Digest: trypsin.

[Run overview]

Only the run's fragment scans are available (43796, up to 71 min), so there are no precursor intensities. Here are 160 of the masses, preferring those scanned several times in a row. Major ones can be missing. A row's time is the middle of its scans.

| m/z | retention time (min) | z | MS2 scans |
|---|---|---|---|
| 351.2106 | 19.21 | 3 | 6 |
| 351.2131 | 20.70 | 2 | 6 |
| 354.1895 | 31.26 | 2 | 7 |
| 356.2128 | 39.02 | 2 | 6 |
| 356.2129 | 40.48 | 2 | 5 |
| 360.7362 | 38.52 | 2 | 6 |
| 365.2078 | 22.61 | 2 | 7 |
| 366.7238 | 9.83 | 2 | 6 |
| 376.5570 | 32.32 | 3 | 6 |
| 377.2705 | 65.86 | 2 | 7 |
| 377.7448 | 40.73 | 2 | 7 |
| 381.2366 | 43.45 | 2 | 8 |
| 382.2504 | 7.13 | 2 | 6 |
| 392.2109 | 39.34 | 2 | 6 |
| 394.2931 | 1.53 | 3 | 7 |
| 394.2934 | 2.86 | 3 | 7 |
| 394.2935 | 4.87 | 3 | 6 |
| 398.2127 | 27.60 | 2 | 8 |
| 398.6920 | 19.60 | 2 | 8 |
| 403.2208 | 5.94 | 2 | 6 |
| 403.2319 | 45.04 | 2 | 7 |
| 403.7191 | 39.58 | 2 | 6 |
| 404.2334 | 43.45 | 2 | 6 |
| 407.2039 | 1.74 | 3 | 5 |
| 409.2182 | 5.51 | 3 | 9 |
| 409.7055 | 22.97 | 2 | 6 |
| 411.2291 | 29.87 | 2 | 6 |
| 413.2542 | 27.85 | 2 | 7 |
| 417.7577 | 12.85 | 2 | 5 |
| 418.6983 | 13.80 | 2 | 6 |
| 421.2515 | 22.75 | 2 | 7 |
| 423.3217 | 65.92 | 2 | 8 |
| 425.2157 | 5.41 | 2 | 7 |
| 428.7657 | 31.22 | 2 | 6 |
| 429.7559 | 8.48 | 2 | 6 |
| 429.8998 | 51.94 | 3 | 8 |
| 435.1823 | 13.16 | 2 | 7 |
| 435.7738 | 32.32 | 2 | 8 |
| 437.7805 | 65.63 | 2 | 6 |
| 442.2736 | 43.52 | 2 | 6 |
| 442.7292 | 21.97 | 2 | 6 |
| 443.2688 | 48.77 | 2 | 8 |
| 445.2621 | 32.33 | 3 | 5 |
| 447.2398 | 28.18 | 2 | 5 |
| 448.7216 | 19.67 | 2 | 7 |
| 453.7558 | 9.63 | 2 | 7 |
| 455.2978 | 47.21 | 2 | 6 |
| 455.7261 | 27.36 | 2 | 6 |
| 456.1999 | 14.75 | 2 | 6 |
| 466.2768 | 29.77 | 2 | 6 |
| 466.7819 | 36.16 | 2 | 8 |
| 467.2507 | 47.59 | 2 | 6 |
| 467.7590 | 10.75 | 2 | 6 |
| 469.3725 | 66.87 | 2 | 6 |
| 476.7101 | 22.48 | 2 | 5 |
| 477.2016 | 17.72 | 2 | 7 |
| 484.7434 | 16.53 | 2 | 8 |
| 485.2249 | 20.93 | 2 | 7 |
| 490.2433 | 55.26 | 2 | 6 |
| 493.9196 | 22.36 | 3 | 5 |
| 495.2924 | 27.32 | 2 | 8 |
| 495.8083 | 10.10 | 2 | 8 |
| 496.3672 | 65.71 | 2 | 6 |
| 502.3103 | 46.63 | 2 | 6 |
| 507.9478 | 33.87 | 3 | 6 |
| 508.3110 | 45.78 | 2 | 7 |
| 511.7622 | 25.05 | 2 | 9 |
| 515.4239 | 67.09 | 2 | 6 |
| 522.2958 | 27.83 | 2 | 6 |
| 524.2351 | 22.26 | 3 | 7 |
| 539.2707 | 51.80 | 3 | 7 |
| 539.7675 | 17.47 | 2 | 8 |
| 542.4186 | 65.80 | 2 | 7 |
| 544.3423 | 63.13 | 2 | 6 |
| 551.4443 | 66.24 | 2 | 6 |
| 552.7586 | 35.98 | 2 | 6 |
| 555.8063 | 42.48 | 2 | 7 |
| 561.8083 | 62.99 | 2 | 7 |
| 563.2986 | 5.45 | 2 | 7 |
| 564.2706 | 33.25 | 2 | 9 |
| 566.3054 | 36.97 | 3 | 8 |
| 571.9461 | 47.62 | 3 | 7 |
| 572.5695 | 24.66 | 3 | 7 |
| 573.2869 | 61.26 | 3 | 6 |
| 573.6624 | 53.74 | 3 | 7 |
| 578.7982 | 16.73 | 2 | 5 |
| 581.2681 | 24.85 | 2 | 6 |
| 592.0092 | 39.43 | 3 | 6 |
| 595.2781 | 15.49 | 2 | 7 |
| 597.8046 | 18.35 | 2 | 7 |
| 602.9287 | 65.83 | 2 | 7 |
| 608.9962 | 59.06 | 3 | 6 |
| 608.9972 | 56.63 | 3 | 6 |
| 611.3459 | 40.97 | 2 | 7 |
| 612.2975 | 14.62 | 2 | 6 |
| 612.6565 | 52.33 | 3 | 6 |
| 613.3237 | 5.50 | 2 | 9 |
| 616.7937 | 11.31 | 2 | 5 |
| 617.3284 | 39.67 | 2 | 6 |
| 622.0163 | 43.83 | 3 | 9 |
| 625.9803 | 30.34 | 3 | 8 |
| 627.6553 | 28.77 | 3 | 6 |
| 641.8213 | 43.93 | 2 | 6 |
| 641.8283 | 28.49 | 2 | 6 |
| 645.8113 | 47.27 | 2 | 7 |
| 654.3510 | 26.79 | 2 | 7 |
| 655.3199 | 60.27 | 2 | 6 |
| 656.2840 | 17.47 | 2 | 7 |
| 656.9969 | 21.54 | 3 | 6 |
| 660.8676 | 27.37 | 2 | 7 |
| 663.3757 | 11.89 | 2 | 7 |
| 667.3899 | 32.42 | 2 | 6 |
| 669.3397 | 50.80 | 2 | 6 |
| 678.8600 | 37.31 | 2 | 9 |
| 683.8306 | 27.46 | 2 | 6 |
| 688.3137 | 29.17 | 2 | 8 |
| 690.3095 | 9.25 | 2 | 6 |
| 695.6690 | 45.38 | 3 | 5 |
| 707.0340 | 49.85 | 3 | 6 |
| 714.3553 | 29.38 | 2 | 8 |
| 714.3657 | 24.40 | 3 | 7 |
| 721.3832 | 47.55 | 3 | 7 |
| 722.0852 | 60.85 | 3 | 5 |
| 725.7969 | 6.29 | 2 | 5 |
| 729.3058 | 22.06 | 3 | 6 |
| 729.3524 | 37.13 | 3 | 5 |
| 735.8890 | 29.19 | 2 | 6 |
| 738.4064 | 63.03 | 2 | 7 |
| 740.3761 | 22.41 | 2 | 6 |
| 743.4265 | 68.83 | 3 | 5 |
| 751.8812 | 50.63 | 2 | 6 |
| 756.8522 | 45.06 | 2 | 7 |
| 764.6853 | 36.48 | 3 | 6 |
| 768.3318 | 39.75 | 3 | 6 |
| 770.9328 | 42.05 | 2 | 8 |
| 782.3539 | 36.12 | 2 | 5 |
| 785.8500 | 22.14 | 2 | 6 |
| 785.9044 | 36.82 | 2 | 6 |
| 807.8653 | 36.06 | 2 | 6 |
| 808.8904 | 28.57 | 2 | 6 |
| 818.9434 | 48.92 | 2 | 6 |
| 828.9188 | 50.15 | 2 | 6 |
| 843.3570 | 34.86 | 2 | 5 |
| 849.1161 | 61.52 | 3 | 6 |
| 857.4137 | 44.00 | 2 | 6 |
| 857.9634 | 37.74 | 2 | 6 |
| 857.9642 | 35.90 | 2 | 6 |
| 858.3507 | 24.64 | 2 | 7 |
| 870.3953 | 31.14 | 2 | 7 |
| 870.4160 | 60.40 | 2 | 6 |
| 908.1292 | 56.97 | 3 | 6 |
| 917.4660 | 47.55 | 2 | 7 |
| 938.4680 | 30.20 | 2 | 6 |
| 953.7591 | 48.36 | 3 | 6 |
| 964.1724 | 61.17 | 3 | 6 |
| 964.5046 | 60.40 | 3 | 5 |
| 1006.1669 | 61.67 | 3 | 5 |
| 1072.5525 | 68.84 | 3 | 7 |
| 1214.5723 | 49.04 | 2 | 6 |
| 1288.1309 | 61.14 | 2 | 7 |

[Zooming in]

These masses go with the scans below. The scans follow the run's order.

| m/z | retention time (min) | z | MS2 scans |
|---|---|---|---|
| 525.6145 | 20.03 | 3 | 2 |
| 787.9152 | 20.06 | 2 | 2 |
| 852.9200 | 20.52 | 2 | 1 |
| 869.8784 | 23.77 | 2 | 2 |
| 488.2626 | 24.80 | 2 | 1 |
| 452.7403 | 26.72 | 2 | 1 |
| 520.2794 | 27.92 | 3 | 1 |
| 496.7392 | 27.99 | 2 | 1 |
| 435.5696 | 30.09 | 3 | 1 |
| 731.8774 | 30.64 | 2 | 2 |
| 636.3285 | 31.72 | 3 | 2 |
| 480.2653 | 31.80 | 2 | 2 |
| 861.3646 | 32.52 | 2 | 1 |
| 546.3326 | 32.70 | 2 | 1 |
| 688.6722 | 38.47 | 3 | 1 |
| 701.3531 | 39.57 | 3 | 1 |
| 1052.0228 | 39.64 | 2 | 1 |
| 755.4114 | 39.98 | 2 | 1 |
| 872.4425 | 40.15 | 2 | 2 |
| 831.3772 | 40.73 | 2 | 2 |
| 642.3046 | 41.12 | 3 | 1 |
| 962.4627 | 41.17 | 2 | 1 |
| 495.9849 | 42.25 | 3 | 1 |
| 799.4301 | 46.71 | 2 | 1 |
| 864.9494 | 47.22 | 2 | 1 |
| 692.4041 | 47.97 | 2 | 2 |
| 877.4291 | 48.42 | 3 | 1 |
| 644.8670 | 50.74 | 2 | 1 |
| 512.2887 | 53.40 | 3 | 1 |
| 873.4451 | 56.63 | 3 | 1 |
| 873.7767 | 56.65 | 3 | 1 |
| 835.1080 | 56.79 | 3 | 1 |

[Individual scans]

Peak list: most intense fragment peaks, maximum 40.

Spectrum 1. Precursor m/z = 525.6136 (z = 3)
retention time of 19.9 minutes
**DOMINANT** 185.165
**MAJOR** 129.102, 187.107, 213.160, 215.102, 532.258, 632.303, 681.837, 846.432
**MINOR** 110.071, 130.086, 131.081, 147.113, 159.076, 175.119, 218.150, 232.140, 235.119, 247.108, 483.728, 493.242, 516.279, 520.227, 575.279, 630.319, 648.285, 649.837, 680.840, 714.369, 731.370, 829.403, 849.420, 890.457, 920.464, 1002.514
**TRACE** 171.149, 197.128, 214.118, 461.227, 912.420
First choice: IVVNM[Oxidation]GVGEAKENAK
Confidence in the match: near certain
Alternative assignments: none close
Fragment annotation: 147.11 [y1], 218.15 [y2], 846.43 [y8], 1002.51 [y10], 575.28 [y11++], 632.30 [y12++], 681.84 [y13++], 731.37 [y14++], 213.16 [b2], 630.32 [b6], 129.10 [y1-H2O], 130.09 [y1-NH3], 829.40 [y8-NH3], 649.84 [y13-CH4SO++], 185.17 [a2], 214.12 [internal-VN]

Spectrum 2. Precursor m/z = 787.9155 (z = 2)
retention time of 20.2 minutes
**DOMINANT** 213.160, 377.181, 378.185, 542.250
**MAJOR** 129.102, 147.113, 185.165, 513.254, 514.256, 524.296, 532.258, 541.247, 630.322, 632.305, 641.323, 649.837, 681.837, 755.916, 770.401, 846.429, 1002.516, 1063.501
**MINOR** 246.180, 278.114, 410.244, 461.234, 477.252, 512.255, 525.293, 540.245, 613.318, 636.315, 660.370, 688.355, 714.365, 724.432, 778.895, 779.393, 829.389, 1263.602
Same neutral mass as scan 1, in a different charge state and at about the same time. The peaks in common include that scan's b2, b6, y1, y8, y10, y12++ and y13++.
First choice: IVVNM[Oxidation]GVGEAKENAK
Confidence in the match: near certain
Alternative assignments: none close
Fragment annotation: 147.11 [y1], 461.23 [y4], 660.37 [y6], 846.43 [y8], 1002.52 [y10], 1263.60 [y12], 632.31 [y12++], 681.84 [y13++], 213.16 [b2], 630.32 [b6], 129.10 [y1-H2O], 649.84 [y13-CH4SO++], 613.32 [b12-H2O++], 185.17 [a2], 755.92 [p-CH4SO++], 779.39 [p-NH3++]

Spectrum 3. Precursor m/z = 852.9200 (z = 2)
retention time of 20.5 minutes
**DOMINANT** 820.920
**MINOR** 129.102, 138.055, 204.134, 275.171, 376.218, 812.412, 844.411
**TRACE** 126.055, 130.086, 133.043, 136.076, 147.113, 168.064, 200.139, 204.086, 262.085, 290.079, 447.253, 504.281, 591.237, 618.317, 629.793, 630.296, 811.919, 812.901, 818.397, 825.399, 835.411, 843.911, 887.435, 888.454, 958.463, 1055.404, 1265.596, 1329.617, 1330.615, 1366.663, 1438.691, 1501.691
First choice: NLQM[Oxidation]RVEAENGATAGK
Confidence in the match: near certain
Alternative assignments: none close
Fragment annotation: 147.11 [y1], 204.13 [y2], 275.17 [y3], 376.22 [y4], 447.25 [y5], 504.28 [y6], 618.32 [y7], 818.40 [y9], 887.44 [b7], 958.46 [b8], 629.79 [b11++], 1329.62 [b12], 1501.69 [b14], 129.10 [y1-H2O], 130.09 [y1-NH3], 1366.66 [b13-CH4SO], 200.14 [a2], 820.92 [p-CH4SO++], 843.91 [p-H2O++], 844.41 [p-NH3++], 1330.62 [b12 M+1]

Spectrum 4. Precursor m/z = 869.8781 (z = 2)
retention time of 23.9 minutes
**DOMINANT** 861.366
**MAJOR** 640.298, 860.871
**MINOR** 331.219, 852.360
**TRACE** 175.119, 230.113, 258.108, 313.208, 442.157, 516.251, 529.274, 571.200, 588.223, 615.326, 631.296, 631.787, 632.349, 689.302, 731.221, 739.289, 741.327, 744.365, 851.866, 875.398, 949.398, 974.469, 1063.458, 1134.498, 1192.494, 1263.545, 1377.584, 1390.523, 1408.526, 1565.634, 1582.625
First choice: QESDQC[Carbamidomethyl]VMEVSDRR
Confidence in the match: very likely
Alternative assignments: none close
Fragment annotation: 175.12 [y1], 331.22 [y2], 632.35 [y5], 640.30 [y10++], 741.33 [y12++], 258.11 [b2], 588.22 [b5], 1408.53 [b12], 313.21 [y2-H2O], 516.25 [y4-NH3], 615.33 [y5-NH3], 744.37 [y6-NH3], 875.40 [y7-NH3], 974.47 [y8-NH3], 1134.50 [y9-NH3], 631.30 [y10-H2O++], 631.79 [y10-NH3++], 1377.58 [y11-NH3], 689.30 [y11-NH3++], 442.16 [b4-H2O], 571.20 [b5-NH3], 1390.52 [b12-H2O], 230.11 [a2], 860.87 [p-H2O++], 861.37 [p-NH3++]

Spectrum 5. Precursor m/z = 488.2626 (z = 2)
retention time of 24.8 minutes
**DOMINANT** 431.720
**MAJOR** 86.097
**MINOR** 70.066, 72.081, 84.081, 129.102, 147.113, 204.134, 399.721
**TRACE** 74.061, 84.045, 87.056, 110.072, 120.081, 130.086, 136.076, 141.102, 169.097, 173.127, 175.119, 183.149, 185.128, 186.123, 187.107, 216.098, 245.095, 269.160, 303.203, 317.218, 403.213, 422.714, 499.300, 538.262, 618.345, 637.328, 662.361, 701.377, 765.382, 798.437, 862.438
First choice: IPM[Oxidation]TAEGLK
Confidence in the match: near certain
Alternative assignments: none close
Fragment annotation: 147.11 [y1], 317.22 [y3], 618.35 [y6], 765.38 [y7], 862.44 [y8], 431.72 [y8++], 129.10 [y1-H2O], 130.09 [y1-NH3], 701.38 [y7-CH4SO], 798.44 [y8-CH4SO], 399.72 [y8-CH4SO++], 422.71 [y8-H2O++], 183.15 [a2], 245.10 [internal-PM[Oxidation]], 70.07 [Imm-P], 74.06 [Imm-T], 84.05 [Imm-E-H2O], 84.08 [Imm-K-NH3], 86.10 [Imm-L/I]

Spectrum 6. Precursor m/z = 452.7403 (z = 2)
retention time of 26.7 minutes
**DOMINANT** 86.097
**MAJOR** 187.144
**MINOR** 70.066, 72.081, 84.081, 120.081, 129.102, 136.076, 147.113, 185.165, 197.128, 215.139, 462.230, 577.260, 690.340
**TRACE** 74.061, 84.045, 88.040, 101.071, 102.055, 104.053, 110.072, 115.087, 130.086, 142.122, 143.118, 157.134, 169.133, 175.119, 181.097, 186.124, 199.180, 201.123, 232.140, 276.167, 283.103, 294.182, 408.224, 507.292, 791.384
First choice: LTLDTEGR
Confidence in the match: near certain
Alternative assignments: none close
Fragment annotation: 175.12 [y1], 232.14 [y2], 462.23 [y4], 577.26 [y5], 690.34 [y6], 791.38 [y7], 215.14 [b2], 197.13 [b2-H2O], 187.14 [a2], 74.06 [Imm-T], 84.05 [Imm-E-H2O], 86.10 [Imm-L/I], 88.04 [Imm-D], 102.06 [Imm-E]

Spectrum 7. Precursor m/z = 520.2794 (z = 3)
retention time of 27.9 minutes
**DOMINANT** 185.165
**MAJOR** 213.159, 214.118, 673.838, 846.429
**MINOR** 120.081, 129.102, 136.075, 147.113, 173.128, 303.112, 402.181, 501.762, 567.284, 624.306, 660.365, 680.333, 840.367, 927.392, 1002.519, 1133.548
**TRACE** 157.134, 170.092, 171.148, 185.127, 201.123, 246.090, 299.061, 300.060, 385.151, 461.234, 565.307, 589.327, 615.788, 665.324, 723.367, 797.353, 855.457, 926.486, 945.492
Relative to scan 2, the neutral mass is about 16.00 Da lighter. Shared peaks include that scan's b2, y1, y4, y6, y8 and y10. Shifted by that mass, divided by the ion's charge: scan 2's y12++ to 624.31, y13++ to 673.84.
First choice: IVVNMGVGEAKENAK
Confidence in the match: near certain
Alternative assignments: none close
Fragment annotation: 147.11 [y1], 461.23 [y4], 589.33 [y5], 660.37 [y6], 846.43 [y8], 945.49 [y9], 1002.52 [y10], 501.76 [y10++], 1133.55 [y11], 567.28 [y11++], 624.31 [y12++], 673.84 [y13++], 723.37 [y14++], 213.16 [b2], 129.10 [y1-H2O], 201.12 [y2-NH3], 615.79 [y12-NH3++], 665.32 [y13-NH3++], 185.17 [a2], 214.12 [internal-VN], 246.09 [internal-NM], 303.11 [internal-NMG], 402.18 [internal-VNMG]

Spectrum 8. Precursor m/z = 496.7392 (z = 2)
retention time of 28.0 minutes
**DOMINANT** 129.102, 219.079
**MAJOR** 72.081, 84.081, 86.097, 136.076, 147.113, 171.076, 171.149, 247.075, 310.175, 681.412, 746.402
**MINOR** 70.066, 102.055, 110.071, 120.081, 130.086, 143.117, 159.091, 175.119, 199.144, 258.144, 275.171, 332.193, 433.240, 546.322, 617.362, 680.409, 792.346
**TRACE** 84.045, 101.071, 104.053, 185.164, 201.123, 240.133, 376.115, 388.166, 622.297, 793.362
First choice: DMEAITGQK
Confidence in the match: near certain
Alternative assignments: none close
Fragment annotation: 147.11 [y1], 275.17 [y2], 332.19 [y3], 433.24 [y4], 546.32 [y5], 617.36 [y6], 746.40 [y7], 247.08 [b2], 376.12 [b3], 129.10 [y1-H2O], 130.09 [y1-NH3], 258.14 [y2-NH3], 219.08 [a2], 84.05 [Imm-E-H2O], 84.08 [Imm-K-NH3], 86.10 [Imm-L/I], 101.07 [Imm-Q], 102.06 [Imm-E], 104.05 [Imm-M]

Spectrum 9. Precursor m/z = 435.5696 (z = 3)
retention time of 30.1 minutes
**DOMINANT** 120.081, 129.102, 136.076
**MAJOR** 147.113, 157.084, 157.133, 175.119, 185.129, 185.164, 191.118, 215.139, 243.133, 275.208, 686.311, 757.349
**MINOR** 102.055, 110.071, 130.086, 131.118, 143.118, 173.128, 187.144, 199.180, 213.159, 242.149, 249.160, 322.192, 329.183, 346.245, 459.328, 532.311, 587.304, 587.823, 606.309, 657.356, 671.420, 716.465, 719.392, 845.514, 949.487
First choice: IEITEISEDKK
Confidence in the match: toss-up
Alternative assignments: IEITELSEDKK, toss-up
Fragment annotation for the first candidate: 147.11 [y1], 275.21 [y2], 606.31 [y5], 719.39 [y6], 949.49 [y8], 243.13 [b2], 129.10 [y1-H2O], 130.09 [y1-NH3], 587.30 [y10-H2O++], 215.14 [a2], 102.06 [Imm-E]

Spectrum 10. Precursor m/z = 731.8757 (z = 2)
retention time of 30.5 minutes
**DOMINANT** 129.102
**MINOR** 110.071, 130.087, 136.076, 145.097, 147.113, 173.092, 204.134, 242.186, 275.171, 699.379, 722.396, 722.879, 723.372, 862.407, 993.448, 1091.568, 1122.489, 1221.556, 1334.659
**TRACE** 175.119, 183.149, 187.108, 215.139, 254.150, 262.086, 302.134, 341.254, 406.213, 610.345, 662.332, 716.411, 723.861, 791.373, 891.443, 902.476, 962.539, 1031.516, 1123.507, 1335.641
First choice: KLVEMAEQQMAGK
Confidence in the match: near certain
Alternative assignments: none close
Fragment annotation: 147.11 [y1], 204.13 [y2], 275.17 [y3], 406.21 [y4], 662.33 [y6], 791.37 [y7], 862.41 [y8], 993.45 [y9], 1122.49 [y10], 1221.56 [y11], 242.19 [b2], 341.25 [b3], 129.10 [y1-H2O], 130.09 [y1-NH3], 187.11 [y2-NH3]

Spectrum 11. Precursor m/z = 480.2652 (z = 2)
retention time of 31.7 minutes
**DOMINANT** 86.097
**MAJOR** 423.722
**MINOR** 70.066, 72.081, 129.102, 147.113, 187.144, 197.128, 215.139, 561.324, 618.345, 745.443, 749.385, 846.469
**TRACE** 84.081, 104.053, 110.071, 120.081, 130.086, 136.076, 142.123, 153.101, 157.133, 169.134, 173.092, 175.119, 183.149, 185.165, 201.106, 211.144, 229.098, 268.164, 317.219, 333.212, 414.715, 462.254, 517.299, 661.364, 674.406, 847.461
Relative to scan 5, this peptide measures about 15.99 Da lighter. Recurring here: that scan's y1, y3 and y6. Moved by the same mass, divided by the ion's charge: scan 5's y7 to 749.39, y8++ to 423.72.
First choice: IPMTAEGLK
Confidence in the match: near certain
Alternative assignments: none close
Fragment annotation: 147.11 [y1], 317.22 [y3], 517.30 [y5], 618.35 [y6], 749.39 [y7], 423.72 [y8++], 211.14 [b2], 129.10 [y1-H2O], 130.09 [y1-NH3], 414.72 [y8-H2O++], 183.15 [a2], 173.09 [internal-TA], 201.11 [internal-PM-CO], 229.10 [internal-PM], 70.07 [Imm-P], 84.08 [Imm-K-NH3], 86.10 [Imm-L/I], 104.05 [Imm-M]

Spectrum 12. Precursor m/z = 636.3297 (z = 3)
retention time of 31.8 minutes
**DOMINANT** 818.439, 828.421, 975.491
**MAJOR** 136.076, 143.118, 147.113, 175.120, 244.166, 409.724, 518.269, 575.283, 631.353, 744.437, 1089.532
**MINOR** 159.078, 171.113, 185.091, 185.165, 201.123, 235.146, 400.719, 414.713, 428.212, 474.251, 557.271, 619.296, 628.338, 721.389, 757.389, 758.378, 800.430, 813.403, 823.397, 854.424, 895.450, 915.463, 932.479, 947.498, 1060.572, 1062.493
First choice: not identified

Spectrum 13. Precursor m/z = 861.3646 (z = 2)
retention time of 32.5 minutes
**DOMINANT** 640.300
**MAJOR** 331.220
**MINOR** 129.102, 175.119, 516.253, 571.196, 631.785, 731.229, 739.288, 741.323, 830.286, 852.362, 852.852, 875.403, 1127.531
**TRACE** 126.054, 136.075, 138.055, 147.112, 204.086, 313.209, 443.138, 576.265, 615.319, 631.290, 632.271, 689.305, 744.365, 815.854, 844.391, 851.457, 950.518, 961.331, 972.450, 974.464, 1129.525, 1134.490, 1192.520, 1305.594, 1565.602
Compared with scan 4, the neutral mass is about 17.03 Da lighter. Recurring here: that scan's y1, y2, y10++ and y12++. Shifted by that mass: scan 4's b5 to 571.20.
First choice: [Gln->pyro-Glu]-QESDQC[Carbamidomethyl]VMEVSDRR
Confidence in the match: near certain
Alternative assignments: none close
Fragment annotation: 175.12 [y1], 331.22 [y2], 576.27 [y9++], 640.30 [y10++], 741.32 [y12++], 443.14 [b4], 571.20 [b5], 731.23 [b6], 830.29 [b7], 961.33 [b8], 313.21 [y2-H2O], 516.25 [y4-NH3], 615.32 [y5-NH3], 744.37 [y6-NH3], 875.40 [y7-NH3], 974.46 [y8-NH3], 1134.49 [y9-NH3], 631.29 [y10-H2O++], 631.79 [y10-NH3++], 689.31 [y11-NH3++], 852.36 [p-H2O++], 852.85 [p-NH3++]

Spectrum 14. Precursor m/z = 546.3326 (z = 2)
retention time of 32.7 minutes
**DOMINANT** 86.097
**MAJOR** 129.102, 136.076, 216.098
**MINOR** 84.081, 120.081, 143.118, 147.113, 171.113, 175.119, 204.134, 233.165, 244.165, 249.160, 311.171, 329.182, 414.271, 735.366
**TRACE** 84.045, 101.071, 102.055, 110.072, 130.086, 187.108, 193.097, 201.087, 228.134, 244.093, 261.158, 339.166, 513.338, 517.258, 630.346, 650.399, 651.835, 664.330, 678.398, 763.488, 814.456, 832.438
First choice: TNIIHVPIGK
Confidence in the match: near certain
Alternative assignments: none close
Fragment annotation: 147.11 [y1], 204.13 [y2], 414.27 [y4], 513.34 [y5], 650.40 [y6], 763.49 [y7], 216.10 [b2], 329.18 [b3], 678.40 [b6], 129.10 [y1-H2O], 130.09 [y1-NH3], 187.11 [y2-NH3], 311.17 [b3-H2O], 143.12 [internal-IG-CO], 171.11 [internal-IG], 228.13 [internal-NI], 84.08 [Imm-K-NH3], 86.10 [Imm-L/I], 110.07 [Imm-H]

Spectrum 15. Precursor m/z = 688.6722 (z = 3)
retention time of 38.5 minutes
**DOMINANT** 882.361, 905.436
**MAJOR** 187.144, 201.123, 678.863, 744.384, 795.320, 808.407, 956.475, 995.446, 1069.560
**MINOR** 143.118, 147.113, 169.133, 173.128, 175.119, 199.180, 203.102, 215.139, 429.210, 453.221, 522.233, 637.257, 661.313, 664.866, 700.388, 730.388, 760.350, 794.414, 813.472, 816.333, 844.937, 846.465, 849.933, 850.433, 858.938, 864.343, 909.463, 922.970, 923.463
First choice: IKEMEEPVLLSGTDGC[Carbamidomethyl]GTK
Confidence in the match: near certain
Alternative assignments: none close
Fragment annotation: 147.11 [y1], 522.23 [y5], 637.26 [y6], 882.36 [y9], 995.45 [y10], 760.35 [b6], 429.21 [b7++], 956.48 [b8], 1069.56 [b9], 864.34 [y9-H2O]

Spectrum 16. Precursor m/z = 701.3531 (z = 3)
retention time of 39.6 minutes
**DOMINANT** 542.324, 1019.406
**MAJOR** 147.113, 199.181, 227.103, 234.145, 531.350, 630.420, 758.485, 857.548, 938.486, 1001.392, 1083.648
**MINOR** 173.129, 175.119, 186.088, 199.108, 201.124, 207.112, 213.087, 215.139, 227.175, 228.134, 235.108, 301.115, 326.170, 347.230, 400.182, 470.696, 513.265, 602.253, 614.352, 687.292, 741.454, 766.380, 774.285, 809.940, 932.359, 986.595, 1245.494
First choice: YATHEGDTGSPEVQVALLSK
Confidence in the match: near certain
Alternative assignments: none close
Fragment annotation: 147.11 [y1], 234.15 [y2], 347.23 [y3], 531.35 [y5], 630.42 [y6], 758.49 [y7], 857.55 [y8], 986.60 [y9], 1083.65 [y10], 542.32 [y10++], 614.35 [y12++], 235.11 [b2], 602.25 [b5], 1019.41 [b10], 1245.49 [b12], 741.45 [y7-NH3], 1001.39 [b10-H2O], 207.11 [a2], 173.13 [internal-LS-CO], 199.11 [internal-PE-CO], 199.18 [internal-LL-CO], 201.12 [internal-LS], 227.10 [internal-PE], 227.18 [internal-LL], 228.13 [internal-VQ], 326.17 [internal-PEV]

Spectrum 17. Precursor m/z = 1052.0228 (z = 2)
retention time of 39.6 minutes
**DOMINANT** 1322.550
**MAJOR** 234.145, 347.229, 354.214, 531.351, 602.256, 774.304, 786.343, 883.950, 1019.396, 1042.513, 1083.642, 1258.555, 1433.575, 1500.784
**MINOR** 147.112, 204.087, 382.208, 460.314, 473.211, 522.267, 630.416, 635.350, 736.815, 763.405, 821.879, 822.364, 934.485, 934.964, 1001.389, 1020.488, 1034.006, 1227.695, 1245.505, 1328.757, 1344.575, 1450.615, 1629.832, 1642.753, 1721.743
First choice: YATHEGDTGSPEVQVALLSK with an M+1 precursor
Confidence in the match: near certain
Alternative assignments: none close
Fragment annotation: 147.11 [y1], 234.15 [y2], 347.23 [y3], 460.31 [y4], 531.35 [y5], 630.42 [y6], 1083.64 [y10], 1227.70 [y12], 1328.76 [y13], 1500.78 [y15], 1629.83 [y16], 883.95 [y17++], 934.49 [y18++], 473.21 [b4], 602.26 [b5], 774.30 [b7], 1019.40 [b10], 1245.51 [b12], 1344.58 [b13], 736.82 [b14++], 786.34 [b15++], 1642.75 [b16], 821.88 [b16++], 934.96 [b18++], 1001.39 [b10-H2O], 1042.51 [p-H2O++]

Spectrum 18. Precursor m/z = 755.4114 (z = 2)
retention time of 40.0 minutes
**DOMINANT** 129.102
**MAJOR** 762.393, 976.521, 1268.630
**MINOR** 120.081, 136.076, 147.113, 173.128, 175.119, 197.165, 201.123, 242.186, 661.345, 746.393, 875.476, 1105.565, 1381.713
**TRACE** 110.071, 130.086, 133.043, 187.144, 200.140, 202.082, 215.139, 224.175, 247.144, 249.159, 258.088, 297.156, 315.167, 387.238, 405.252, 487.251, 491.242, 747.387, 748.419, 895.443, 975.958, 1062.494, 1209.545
First choice: KLYETLTGIQMGR
Confidence in the match: near certain
Alternative assignments: none close
Fragment annotation: 175.12 [y1], 491.24 [y4], 661.35 [y6], 762.39 [y7], 875.48 [y8], 976.52 [y9], 1105.57 [y10], 1268.63 [y11], 1381.71 [y12], 242.19 [b2], 405.25 [b3], 748.42 [b6], 224.18 [b2-H2O], 387.24 [b3-H2O], 187.14 [internal-TL-CO], 215.14 [internal-TL], 136.08 [Imm-Y]

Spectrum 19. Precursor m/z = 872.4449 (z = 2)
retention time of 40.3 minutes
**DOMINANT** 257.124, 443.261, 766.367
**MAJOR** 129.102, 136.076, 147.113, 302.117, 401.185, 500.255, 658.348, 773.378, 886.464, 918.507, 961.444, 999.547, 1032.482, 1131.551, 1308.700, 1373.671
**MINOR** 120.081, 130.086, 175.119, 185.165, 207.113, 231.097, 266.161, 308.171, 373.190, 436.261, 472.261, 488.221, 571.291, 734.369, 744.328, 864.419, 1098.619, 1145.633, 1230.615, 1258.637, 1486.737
First choice: VIPGM[Oxidation]VVASPSDDIEAK
Confidence in the match: very likely
Alternative assignments: none close
Fragment annotation: 147.11 [y1], 961.44 [y9], 1032.48 [y10], 1131.55 [y11], 1230.62 [y12], 766.37 [y15++], 129.10 [y1-H2O], 130.09 [y1-NH3], 734.37 [y15-CH4SO++], 185.17 [a2], 302.12 [internal-PGM[Oxidation]], 401.19 [internal-PGM[Oxidation]V], 500.26 [internal-PGM[Oxidation]VV], 571.29 [internal-PGM[Oxidation]VVA]
Likely also present: AGQIDC[Carbamidomethyl]VIIDSQPAQK [z=2] - 257.12 [b3], 443.26 [y4], 658.35 [y6], 744.33 [b7], 773.38 [y7], 886.46 [y8], 999.55 [y9], 1098.62 [y10], 1258.64 [y11], 1373.67 [y12]

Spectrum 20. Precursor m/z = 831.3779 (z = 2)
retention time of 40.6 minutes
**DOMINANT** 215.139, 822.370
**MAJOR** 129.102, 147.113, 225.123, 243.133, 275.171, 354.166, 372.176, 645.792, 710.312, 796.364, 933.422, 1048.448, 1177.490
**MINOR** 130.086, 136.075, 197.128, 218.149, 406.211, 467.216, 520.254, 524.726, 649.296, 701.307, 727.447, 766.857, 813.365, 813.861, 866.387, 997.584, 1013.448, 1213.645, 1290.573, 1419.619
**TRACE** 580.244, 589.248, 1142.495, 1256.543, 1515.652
First choice: EIELEDHFENMGAK
Confidence in the match: near certain
Alternative assignments: none close
Fragment annotation: 147.11 [y1], 218.15 [y2], 275.17 [y3], 406.21 [y4], 520.25 [y5], 649.30 [y6], 796.36 [y7], 933.42 [y8], 467.22 [y8++], 1048.45 [y9], 524.73 [y9++], 1177.49 [y10], 589.25 [y10++], 1290.57 [y11], 645.79 [y11++], 1419.62 [y12], 710.31 [y12++], 766.86 [y13++], 243.13 [b2], 372.18 [b3], 866.39 [b7], 1013.45 [b8], 1142.50 [b9], 1256.54 [b10], 1515.65 [b13], 129.10 [y1-H2O], 130.09 [y1-NH3], 580.24 [y10-H2O++], 701.31 [y12-H2O++], 225.12 [b2-H2O], 354.17 [b3-H2O], 215.14 [a2], 822.37 [p-H2O++]

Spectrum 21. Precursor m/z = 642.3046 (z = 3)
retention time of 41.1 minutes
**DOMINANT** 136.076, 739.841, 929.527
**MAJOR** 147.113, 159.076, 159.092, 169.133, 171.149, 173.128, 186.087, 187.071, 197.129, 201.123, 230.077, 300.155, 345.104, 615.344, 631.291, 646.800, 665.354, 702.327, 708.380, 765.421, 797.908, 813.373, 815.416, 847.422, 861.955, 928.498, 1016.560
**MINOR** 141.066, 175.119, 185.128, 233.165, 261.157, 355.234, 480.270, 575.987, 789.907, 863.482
First choice: GELFWDN[Deamidated]GETKDTVANK
Confidence in the match: likely
Alternative assignments: none close
Fragment annotation: 147.11 [y1], 261.16 [y2], 646.80 [y12++], 739.84 [y13++], 813.37 [y14++], 187.07 [b2], 300.16 [b3], 159.08 [a2], 159.09 [Imm-W]

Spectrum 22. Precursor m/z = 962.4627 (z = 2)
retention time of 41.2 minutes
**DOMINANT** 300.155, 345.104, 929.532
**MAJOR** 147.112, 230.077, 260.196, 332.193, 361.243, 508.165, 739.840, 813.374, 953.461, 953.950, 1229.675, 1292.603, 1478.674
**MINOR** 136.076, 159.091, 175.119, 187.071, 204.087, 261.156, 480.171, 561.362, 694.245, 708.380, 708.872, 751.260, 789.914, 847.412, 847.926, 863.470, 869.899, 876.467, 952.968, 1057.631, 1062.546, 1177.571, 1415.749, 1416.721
First choice: NDDYWGDKPGVDTVTIK with an M+1 precursor
Confidence in the match: very likely
Alternative assignments: none close
Fragment annotation: 147.11 [y1], 260.20 [y2], 361.24 [y3], 561.36 [y5], 929.53 [y9], 1057.63 [y10], 1229.68 [y12], 1415.75 [y13], 708.38 [y13++], 789.91 [y14++], 847.41 [y15++], 230.08 [b2], 345.10 [b3], 508.17 [b4], 694.25 [b5], 751.26 [b6], 480.17 [a4], 952.97 [p-H2O++], 953.46 [p-NH3++], 136.08 [Imm-Y], 159.09 [Imm-W]

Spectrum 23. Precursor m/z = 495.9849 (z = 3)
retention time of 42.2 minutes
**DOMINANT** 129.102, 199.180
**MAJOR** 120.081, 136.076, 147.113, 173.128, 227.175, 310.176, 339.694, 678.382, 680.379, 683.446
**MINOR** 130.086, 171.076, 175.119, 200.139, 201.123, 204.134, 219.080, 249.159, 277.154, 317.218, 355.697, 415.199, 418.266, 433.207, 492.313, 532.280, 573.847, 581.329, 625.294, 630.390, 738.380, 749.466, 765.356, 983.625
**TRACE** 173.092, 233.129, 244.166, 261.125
First choice: IIIYTAKPGIVIGK
Confidence in the match: near certain
Alternative assignments: none close
Fragment annotation: 147.11 [y1], 204.13 [y2], 317.22 [y3], 683.45 [y7], 983.63 [y10], 492.31 [y10++], 573.85 [y11++], 630.39 [y12++], 227.18 [b2], 129.10 [y1-H2O], 130.09 [y1-NH3], 199.18 [a2], 136.08 [Imm-Y]

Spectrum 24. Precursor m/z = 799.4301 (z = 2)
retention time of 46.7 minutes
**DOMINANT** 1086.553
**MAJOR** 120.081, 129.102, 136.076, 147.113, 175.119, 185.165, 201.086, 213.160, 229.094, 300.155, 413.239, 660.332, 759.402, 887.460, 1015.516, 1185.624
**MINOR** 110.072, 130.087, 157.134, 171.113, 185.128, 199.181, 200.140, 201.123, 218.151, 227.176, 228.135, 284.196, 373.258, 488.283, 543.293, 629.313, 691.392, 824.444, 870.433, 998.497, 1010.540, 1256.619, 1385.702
First choice: LVAEVAQQVGDDVVR
Confidence in the match: near certain
Alternative assignments: none close
Fragment annotation: 175.12 [y1], 373.26 [y3], 488.28 [y4], 660.33 [y6], 759.40 [y7], 887.46 [y8], 1015.52 [y9], 1086.55 [y10], 1185.62 [y11], 1385.70 [y13], 213.16 [b2], 284.20 [b3], 413.24 [b4], 870.43 [y8-NH3], 998.50 [y9-NH3], 185.17 [a2], 171.11 [internal-VA], 200.14 [internal-QV-CO], 201.09 [internal-AE], 228.14 [internal-QV], 300.16 [internal-VAE]

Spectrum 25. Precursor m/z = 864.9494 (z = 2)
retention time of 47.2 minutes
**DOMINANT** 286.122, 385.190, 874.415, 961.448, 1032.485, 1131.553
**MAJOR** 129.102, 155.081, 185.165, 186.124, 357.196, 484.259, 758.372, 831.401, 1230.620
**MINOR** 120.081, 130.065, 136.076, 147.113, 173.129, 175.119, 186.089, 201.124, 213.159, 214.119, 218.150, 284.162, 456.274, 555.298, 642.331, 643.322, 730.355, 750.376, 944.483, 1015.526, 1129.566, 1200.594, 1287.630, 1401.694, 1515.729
First choice: VIPGMVVASPSDDIEAK with an M+1 precursor
Confidence in the match: near certain
Alternative assignments: none close
Fragment annotation: 147.11 [y1], 218.15 [y2], 874.42 [y8], 961.45 [y9], 1032.49 [y10], 1131.55 [y11], 1230.62 [y12], 1515.73 [y15], 758.37 [y15++], 213.16 [b2], 129.10 [y1-H2O], 201.12 [y2-NH3], 185.17 [a2], 155.08 [internal-PG], 286.12 [internal-PGM], 385.19 [internal-PGMV], 484.26 [internal-PGMVV], 555.30 [internal-PGMVVA]

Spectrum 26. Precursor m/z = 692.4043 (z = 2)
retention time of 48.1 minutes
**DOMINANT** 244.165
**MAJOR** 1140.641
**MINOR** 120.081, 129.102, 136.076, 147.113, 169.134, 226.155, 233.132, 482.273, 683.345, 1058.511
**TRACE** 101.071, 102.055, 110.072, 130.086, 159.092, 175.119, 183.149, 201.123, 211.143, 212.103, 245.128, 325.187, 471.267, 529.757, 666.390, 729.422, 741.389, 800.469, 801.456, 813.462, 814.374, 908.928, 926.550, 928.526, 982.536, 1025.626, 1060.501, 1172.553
First choice: RLPDAIFIVDPK
Confidence in the match: toss-up
Alternative assignments: RIPDAIFIVDPK, toss-up
Fragment annotation for the first candidate: 147.11 [y1], 244.17 [y2], 482.27 [b4], 666.39 [b6], 813.46 [b7], 926.55 [b8], 1140.64 [b10], 129.10 [y1-H2O], 130.09 [y1-NH3], 226.16 [y2-H2O], 325.19 [b6-NH3++], 183.15 [internal-LP-CO], 211.14 [internal-LP], 120.08 [Imm-F]

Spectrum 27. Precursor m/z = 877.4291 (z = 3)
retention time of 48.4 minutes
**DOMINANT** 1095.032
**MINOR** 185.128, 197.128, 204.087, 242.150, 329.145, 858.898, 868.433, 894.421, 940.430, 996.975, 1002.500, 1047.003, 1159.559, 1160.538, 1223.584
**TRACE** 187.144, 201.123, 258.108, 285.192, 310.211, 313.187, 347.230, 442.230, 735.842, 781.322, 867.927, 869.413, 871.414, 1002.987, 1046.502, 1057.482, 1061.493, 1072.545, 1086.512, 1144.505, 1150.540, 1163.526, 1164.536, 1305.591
First choice: ALGAEPVIYPYRNEC[Carbamidomethyl]C[Carbamidomethyl]GGYISLK
Confidence in the match: very likely
Alternative assignments: none close
Fragment annotation: 347.23 [y3], 1057.48 [y9], 858.90 [y14++], 940.43 [y15++], 996.98 [y16++], 1046.50 [y17++], 1095.03 [y18++], 1159.56 [y19++], 1223.58 [y21++], 185.13 [b2], 242.15 [b3], 313.19 [b4], 442.23 [b5], 1086.51 [y18-NH3++], 1150.54 [y19-H2O++], 285.19 [a4], 197.13 [internal-PV], 201.12 [internal-IS], 258.11 [internal-GAE], 310.21 [internal-PVI], 1047.00 [y17++ M+1]

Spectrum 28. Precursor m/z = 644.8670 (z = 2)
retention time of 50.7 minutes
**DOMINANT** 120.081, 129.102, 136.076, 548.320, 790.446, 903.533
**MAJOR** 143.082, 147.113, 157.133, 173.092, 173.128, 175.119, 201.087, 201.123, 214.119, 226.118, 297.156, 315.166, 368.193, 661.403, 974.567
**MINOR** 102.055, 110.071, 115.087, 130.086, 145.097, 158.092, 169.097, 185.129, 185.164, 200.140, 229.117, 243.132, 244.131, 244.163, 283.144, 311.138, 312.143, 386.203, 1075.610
First choice: AAATALEIPLYR
Confidence in the match: near certain
Alternative assignments: none close
Fragment annotation: 175.12 [y1], 548.32 [y4], 661.40 [y5], 790.45 [y6], 903.53 [y7], 974.57 [y8], 1075.61 [y9], 143.08 [b2], 214.12 [b3], 315.17 [b4], 386.20 [b5], 158.09 [y1-NH3], 297.16 [b4-H2O], 368.19 [b5-H2O], 115.09 [a2], 145.10 [internal-AT-CO], 157.13 [internal-AL-CO], 173.09 [internal-AT], 185.13 [internal-AL], 226.12 [internal-AAT-H2O], 243.13 [internal-LE], 244.13 [internal-AAT], 102.06 [Imm-E], 136.08 [Imm-Y]

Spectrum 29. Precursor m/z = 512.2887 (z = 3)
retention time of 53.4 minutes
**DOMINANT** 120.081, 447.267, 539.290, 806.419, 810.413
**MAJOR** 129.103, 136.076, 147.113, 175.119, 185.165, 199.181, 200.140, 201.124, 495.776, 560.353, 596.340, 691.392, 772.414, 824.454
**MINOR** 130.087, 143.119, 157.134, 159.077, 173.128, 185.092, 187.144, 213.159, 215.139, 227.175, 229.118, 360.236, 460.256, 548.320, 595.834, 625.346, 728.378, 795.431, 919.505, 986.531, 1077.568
First choice: TAGIIGTGKIGQAM[Oxidation]AK with an M+2 precursor
Confidence in the match: very likely
Alternative assignments: none close
Fragment annotation: 147.11 [y1], 919.51 [y9], 460.26 [y9++], 1077.57 [y11], 539.29 [y11++], 595.83 [y12++], 129.10 [y1-H2O], 130.09 [y1-NH3], 200.14 [y2-H2O], 201.12 [y2-NH3], 596.34 [b7-H2O]

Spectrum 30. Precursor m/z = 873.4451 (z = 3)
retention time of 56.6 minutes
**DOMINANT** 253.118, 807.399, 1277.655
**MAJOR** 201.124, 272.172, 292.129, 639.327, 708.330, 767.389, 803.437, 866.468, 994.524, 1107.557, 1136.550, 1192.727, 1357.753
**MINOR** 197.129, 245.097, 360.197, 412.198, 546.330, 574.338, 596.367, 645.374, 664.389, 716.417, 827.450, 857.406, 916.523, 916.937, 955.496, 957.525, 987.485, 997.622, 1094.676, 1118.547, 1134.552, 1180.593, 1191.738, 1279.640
First choice: IGYLVIPDEADGSEELISAATIANR with an M+1 precursor
Confidence in the match: very likely
Alternative assignments: none close
Fragment annotation: 360.20 [y3], 574.34 [y5], 645.37 [y6], 716.42 [y7], 803.44 [y8], 916.52 [y9], 546.33 [b5]

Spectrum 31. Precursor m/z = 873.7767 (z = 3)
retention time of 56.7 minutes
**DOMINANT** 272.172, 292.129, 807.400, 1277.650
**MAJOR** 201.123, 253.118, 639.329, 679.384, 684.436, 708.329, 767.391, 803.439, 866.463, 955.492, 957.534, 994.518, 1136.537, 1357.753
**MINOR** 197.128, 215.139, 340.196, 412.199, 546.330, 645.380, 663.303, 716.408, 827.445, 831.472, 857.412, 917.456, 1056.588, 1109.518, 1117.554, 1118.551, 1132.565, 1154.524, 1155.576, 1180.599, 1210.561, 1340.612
First choice: IGYLVIPDEADGSEELISAATIANR with an M+2 precursor
Confidence in the match: toss-up
Alternative assignments: none close
Fragment annotation: 645.38 [y6], 716.41 [y7], 803.44 [y8], 546.33 [b5]

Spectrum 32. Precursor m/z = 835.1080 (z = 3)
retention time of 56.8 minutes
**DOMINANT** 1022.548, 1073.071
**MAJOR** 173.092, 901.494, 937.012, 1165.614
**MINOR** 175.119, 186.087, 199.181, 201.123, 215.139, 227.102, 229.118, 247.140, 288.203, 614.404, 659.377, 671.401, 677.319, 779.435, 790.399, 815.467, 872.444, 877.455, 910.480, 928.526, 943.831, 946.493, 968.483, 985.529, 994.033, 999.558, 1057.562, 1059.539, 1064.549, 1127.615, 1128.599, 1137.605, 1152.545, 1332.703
First choice: TAGQTGNAMLTDLETRLDNLVLR with an M+1 precursor
Confidence in the match: near certain
Alternative assignments: none close
Fragment annotation: 175.12 [y1], 288.20 [y2], 614.40 [y5], 671.40 [y11++], 779.44 [y13++], 901.49 [y15++], 937.01 [y16++], 994.03 [y17++], 1022.55 [y18++], 1073.07 [y19++], 1165.61 [y21++], 173.09 [b2], 985.53 [y17-NH3++], 1064.55 [y19-NH3++], 1128.60 [y20-NH3++], 186.09 [internal-GQ], 201.12 [internal-DL-CO], 215.14 [internal-LT], 229.12 [internal-DL]

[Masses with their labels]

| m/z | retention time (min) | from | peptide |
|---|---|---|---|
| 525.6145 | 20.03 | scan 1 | IVVNM[Oxidation]GVGEAKENAK |
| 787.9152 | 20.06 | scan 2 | IVVNM[Oxidation]GVGEAKENAK |
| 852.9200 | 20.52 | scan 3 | NLQM[Oxidation]RVEAENGATAGK |
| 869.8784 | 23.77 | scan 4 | QESDQC[Carbamidomethyl]VMEVSDRR |
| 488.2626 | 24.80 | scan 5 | IPM[Oxidation]TAEGLK |
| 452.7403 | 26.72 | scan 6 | LTLDTEGR |
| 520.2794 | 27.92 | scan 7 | IVVNMGVGEAKENAK |
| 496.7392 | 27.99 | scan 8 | DMEAITGQK |
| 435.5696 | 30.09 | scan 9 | IEITEISEDKK (I or L uncertain) |
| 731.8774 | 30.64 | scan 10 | KLVEMAEQQMAGK |
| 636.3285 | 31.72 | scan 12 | unknown |
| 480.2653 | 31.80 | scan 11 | IPMTAEGLK |
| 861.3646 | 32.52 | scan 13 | [Gln->pyro-Glu]-QESDQC[Carbamidomethyl]VMEVSDRR |
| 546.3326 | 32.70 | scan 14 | TNIIHVPIGK |
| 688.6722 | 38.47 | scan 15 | IKEMEEPVLLSGTDGC[Carbamidomethyl]GTK |
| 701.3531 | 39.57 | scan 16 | YATHEGDTGSPEVQVALLSK |
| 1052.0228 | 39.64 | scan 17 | YATHEGDTGSPEVQVALLSK with an M+1 precursor |
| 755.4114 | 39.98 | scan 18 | KLYETLTGIQMGR |
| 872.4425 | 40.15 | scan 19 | VIPGM[Oxidation]VVASPSDDIEAK |
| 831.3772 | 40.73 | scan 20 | EIELEDHFENMGAK |
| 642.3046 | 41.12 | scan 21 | GELFWDN[Deamidated]GETKDTVANK (uncertain) |
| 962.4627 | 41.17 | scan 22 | NDDYWGDKPGVDTVTIK with an M+1 precursor |
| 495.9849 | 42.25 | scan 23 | IIIYTAKPGIVIGK |
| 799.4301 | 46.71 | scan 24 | LVAEVAQQVGDDVVR |
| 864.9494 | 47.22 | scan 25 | VIPGMVVASPSDDIEAK with an M+1 precursor |
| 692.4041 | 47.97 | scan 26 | RLPDAIFIVDPK (I or L uncertain) |
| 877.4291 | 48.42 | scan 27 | ALGAEPVIYPYRNEC[Carbamidomethyl]C[Carbamidomethyl]GGYISLK |
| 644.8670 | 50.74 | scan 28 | AAATALEIPLYR |
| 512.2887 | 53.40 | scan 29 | TAGIIGTGKIGQAM[Oxidation]AK with an M+2 precursor |
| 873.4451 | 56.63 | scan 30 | IGYLVIPDEADGSEELISAATIANR with an M+1 precursor |
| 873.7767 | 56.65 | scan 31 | IGYLVIPDEADGSEELISAATIANR with an M+2 precursor (uncertain) |
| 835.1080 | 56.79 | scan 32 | TAGQTGNAMLTDLETRLDNLVLR with an M+1 precursor |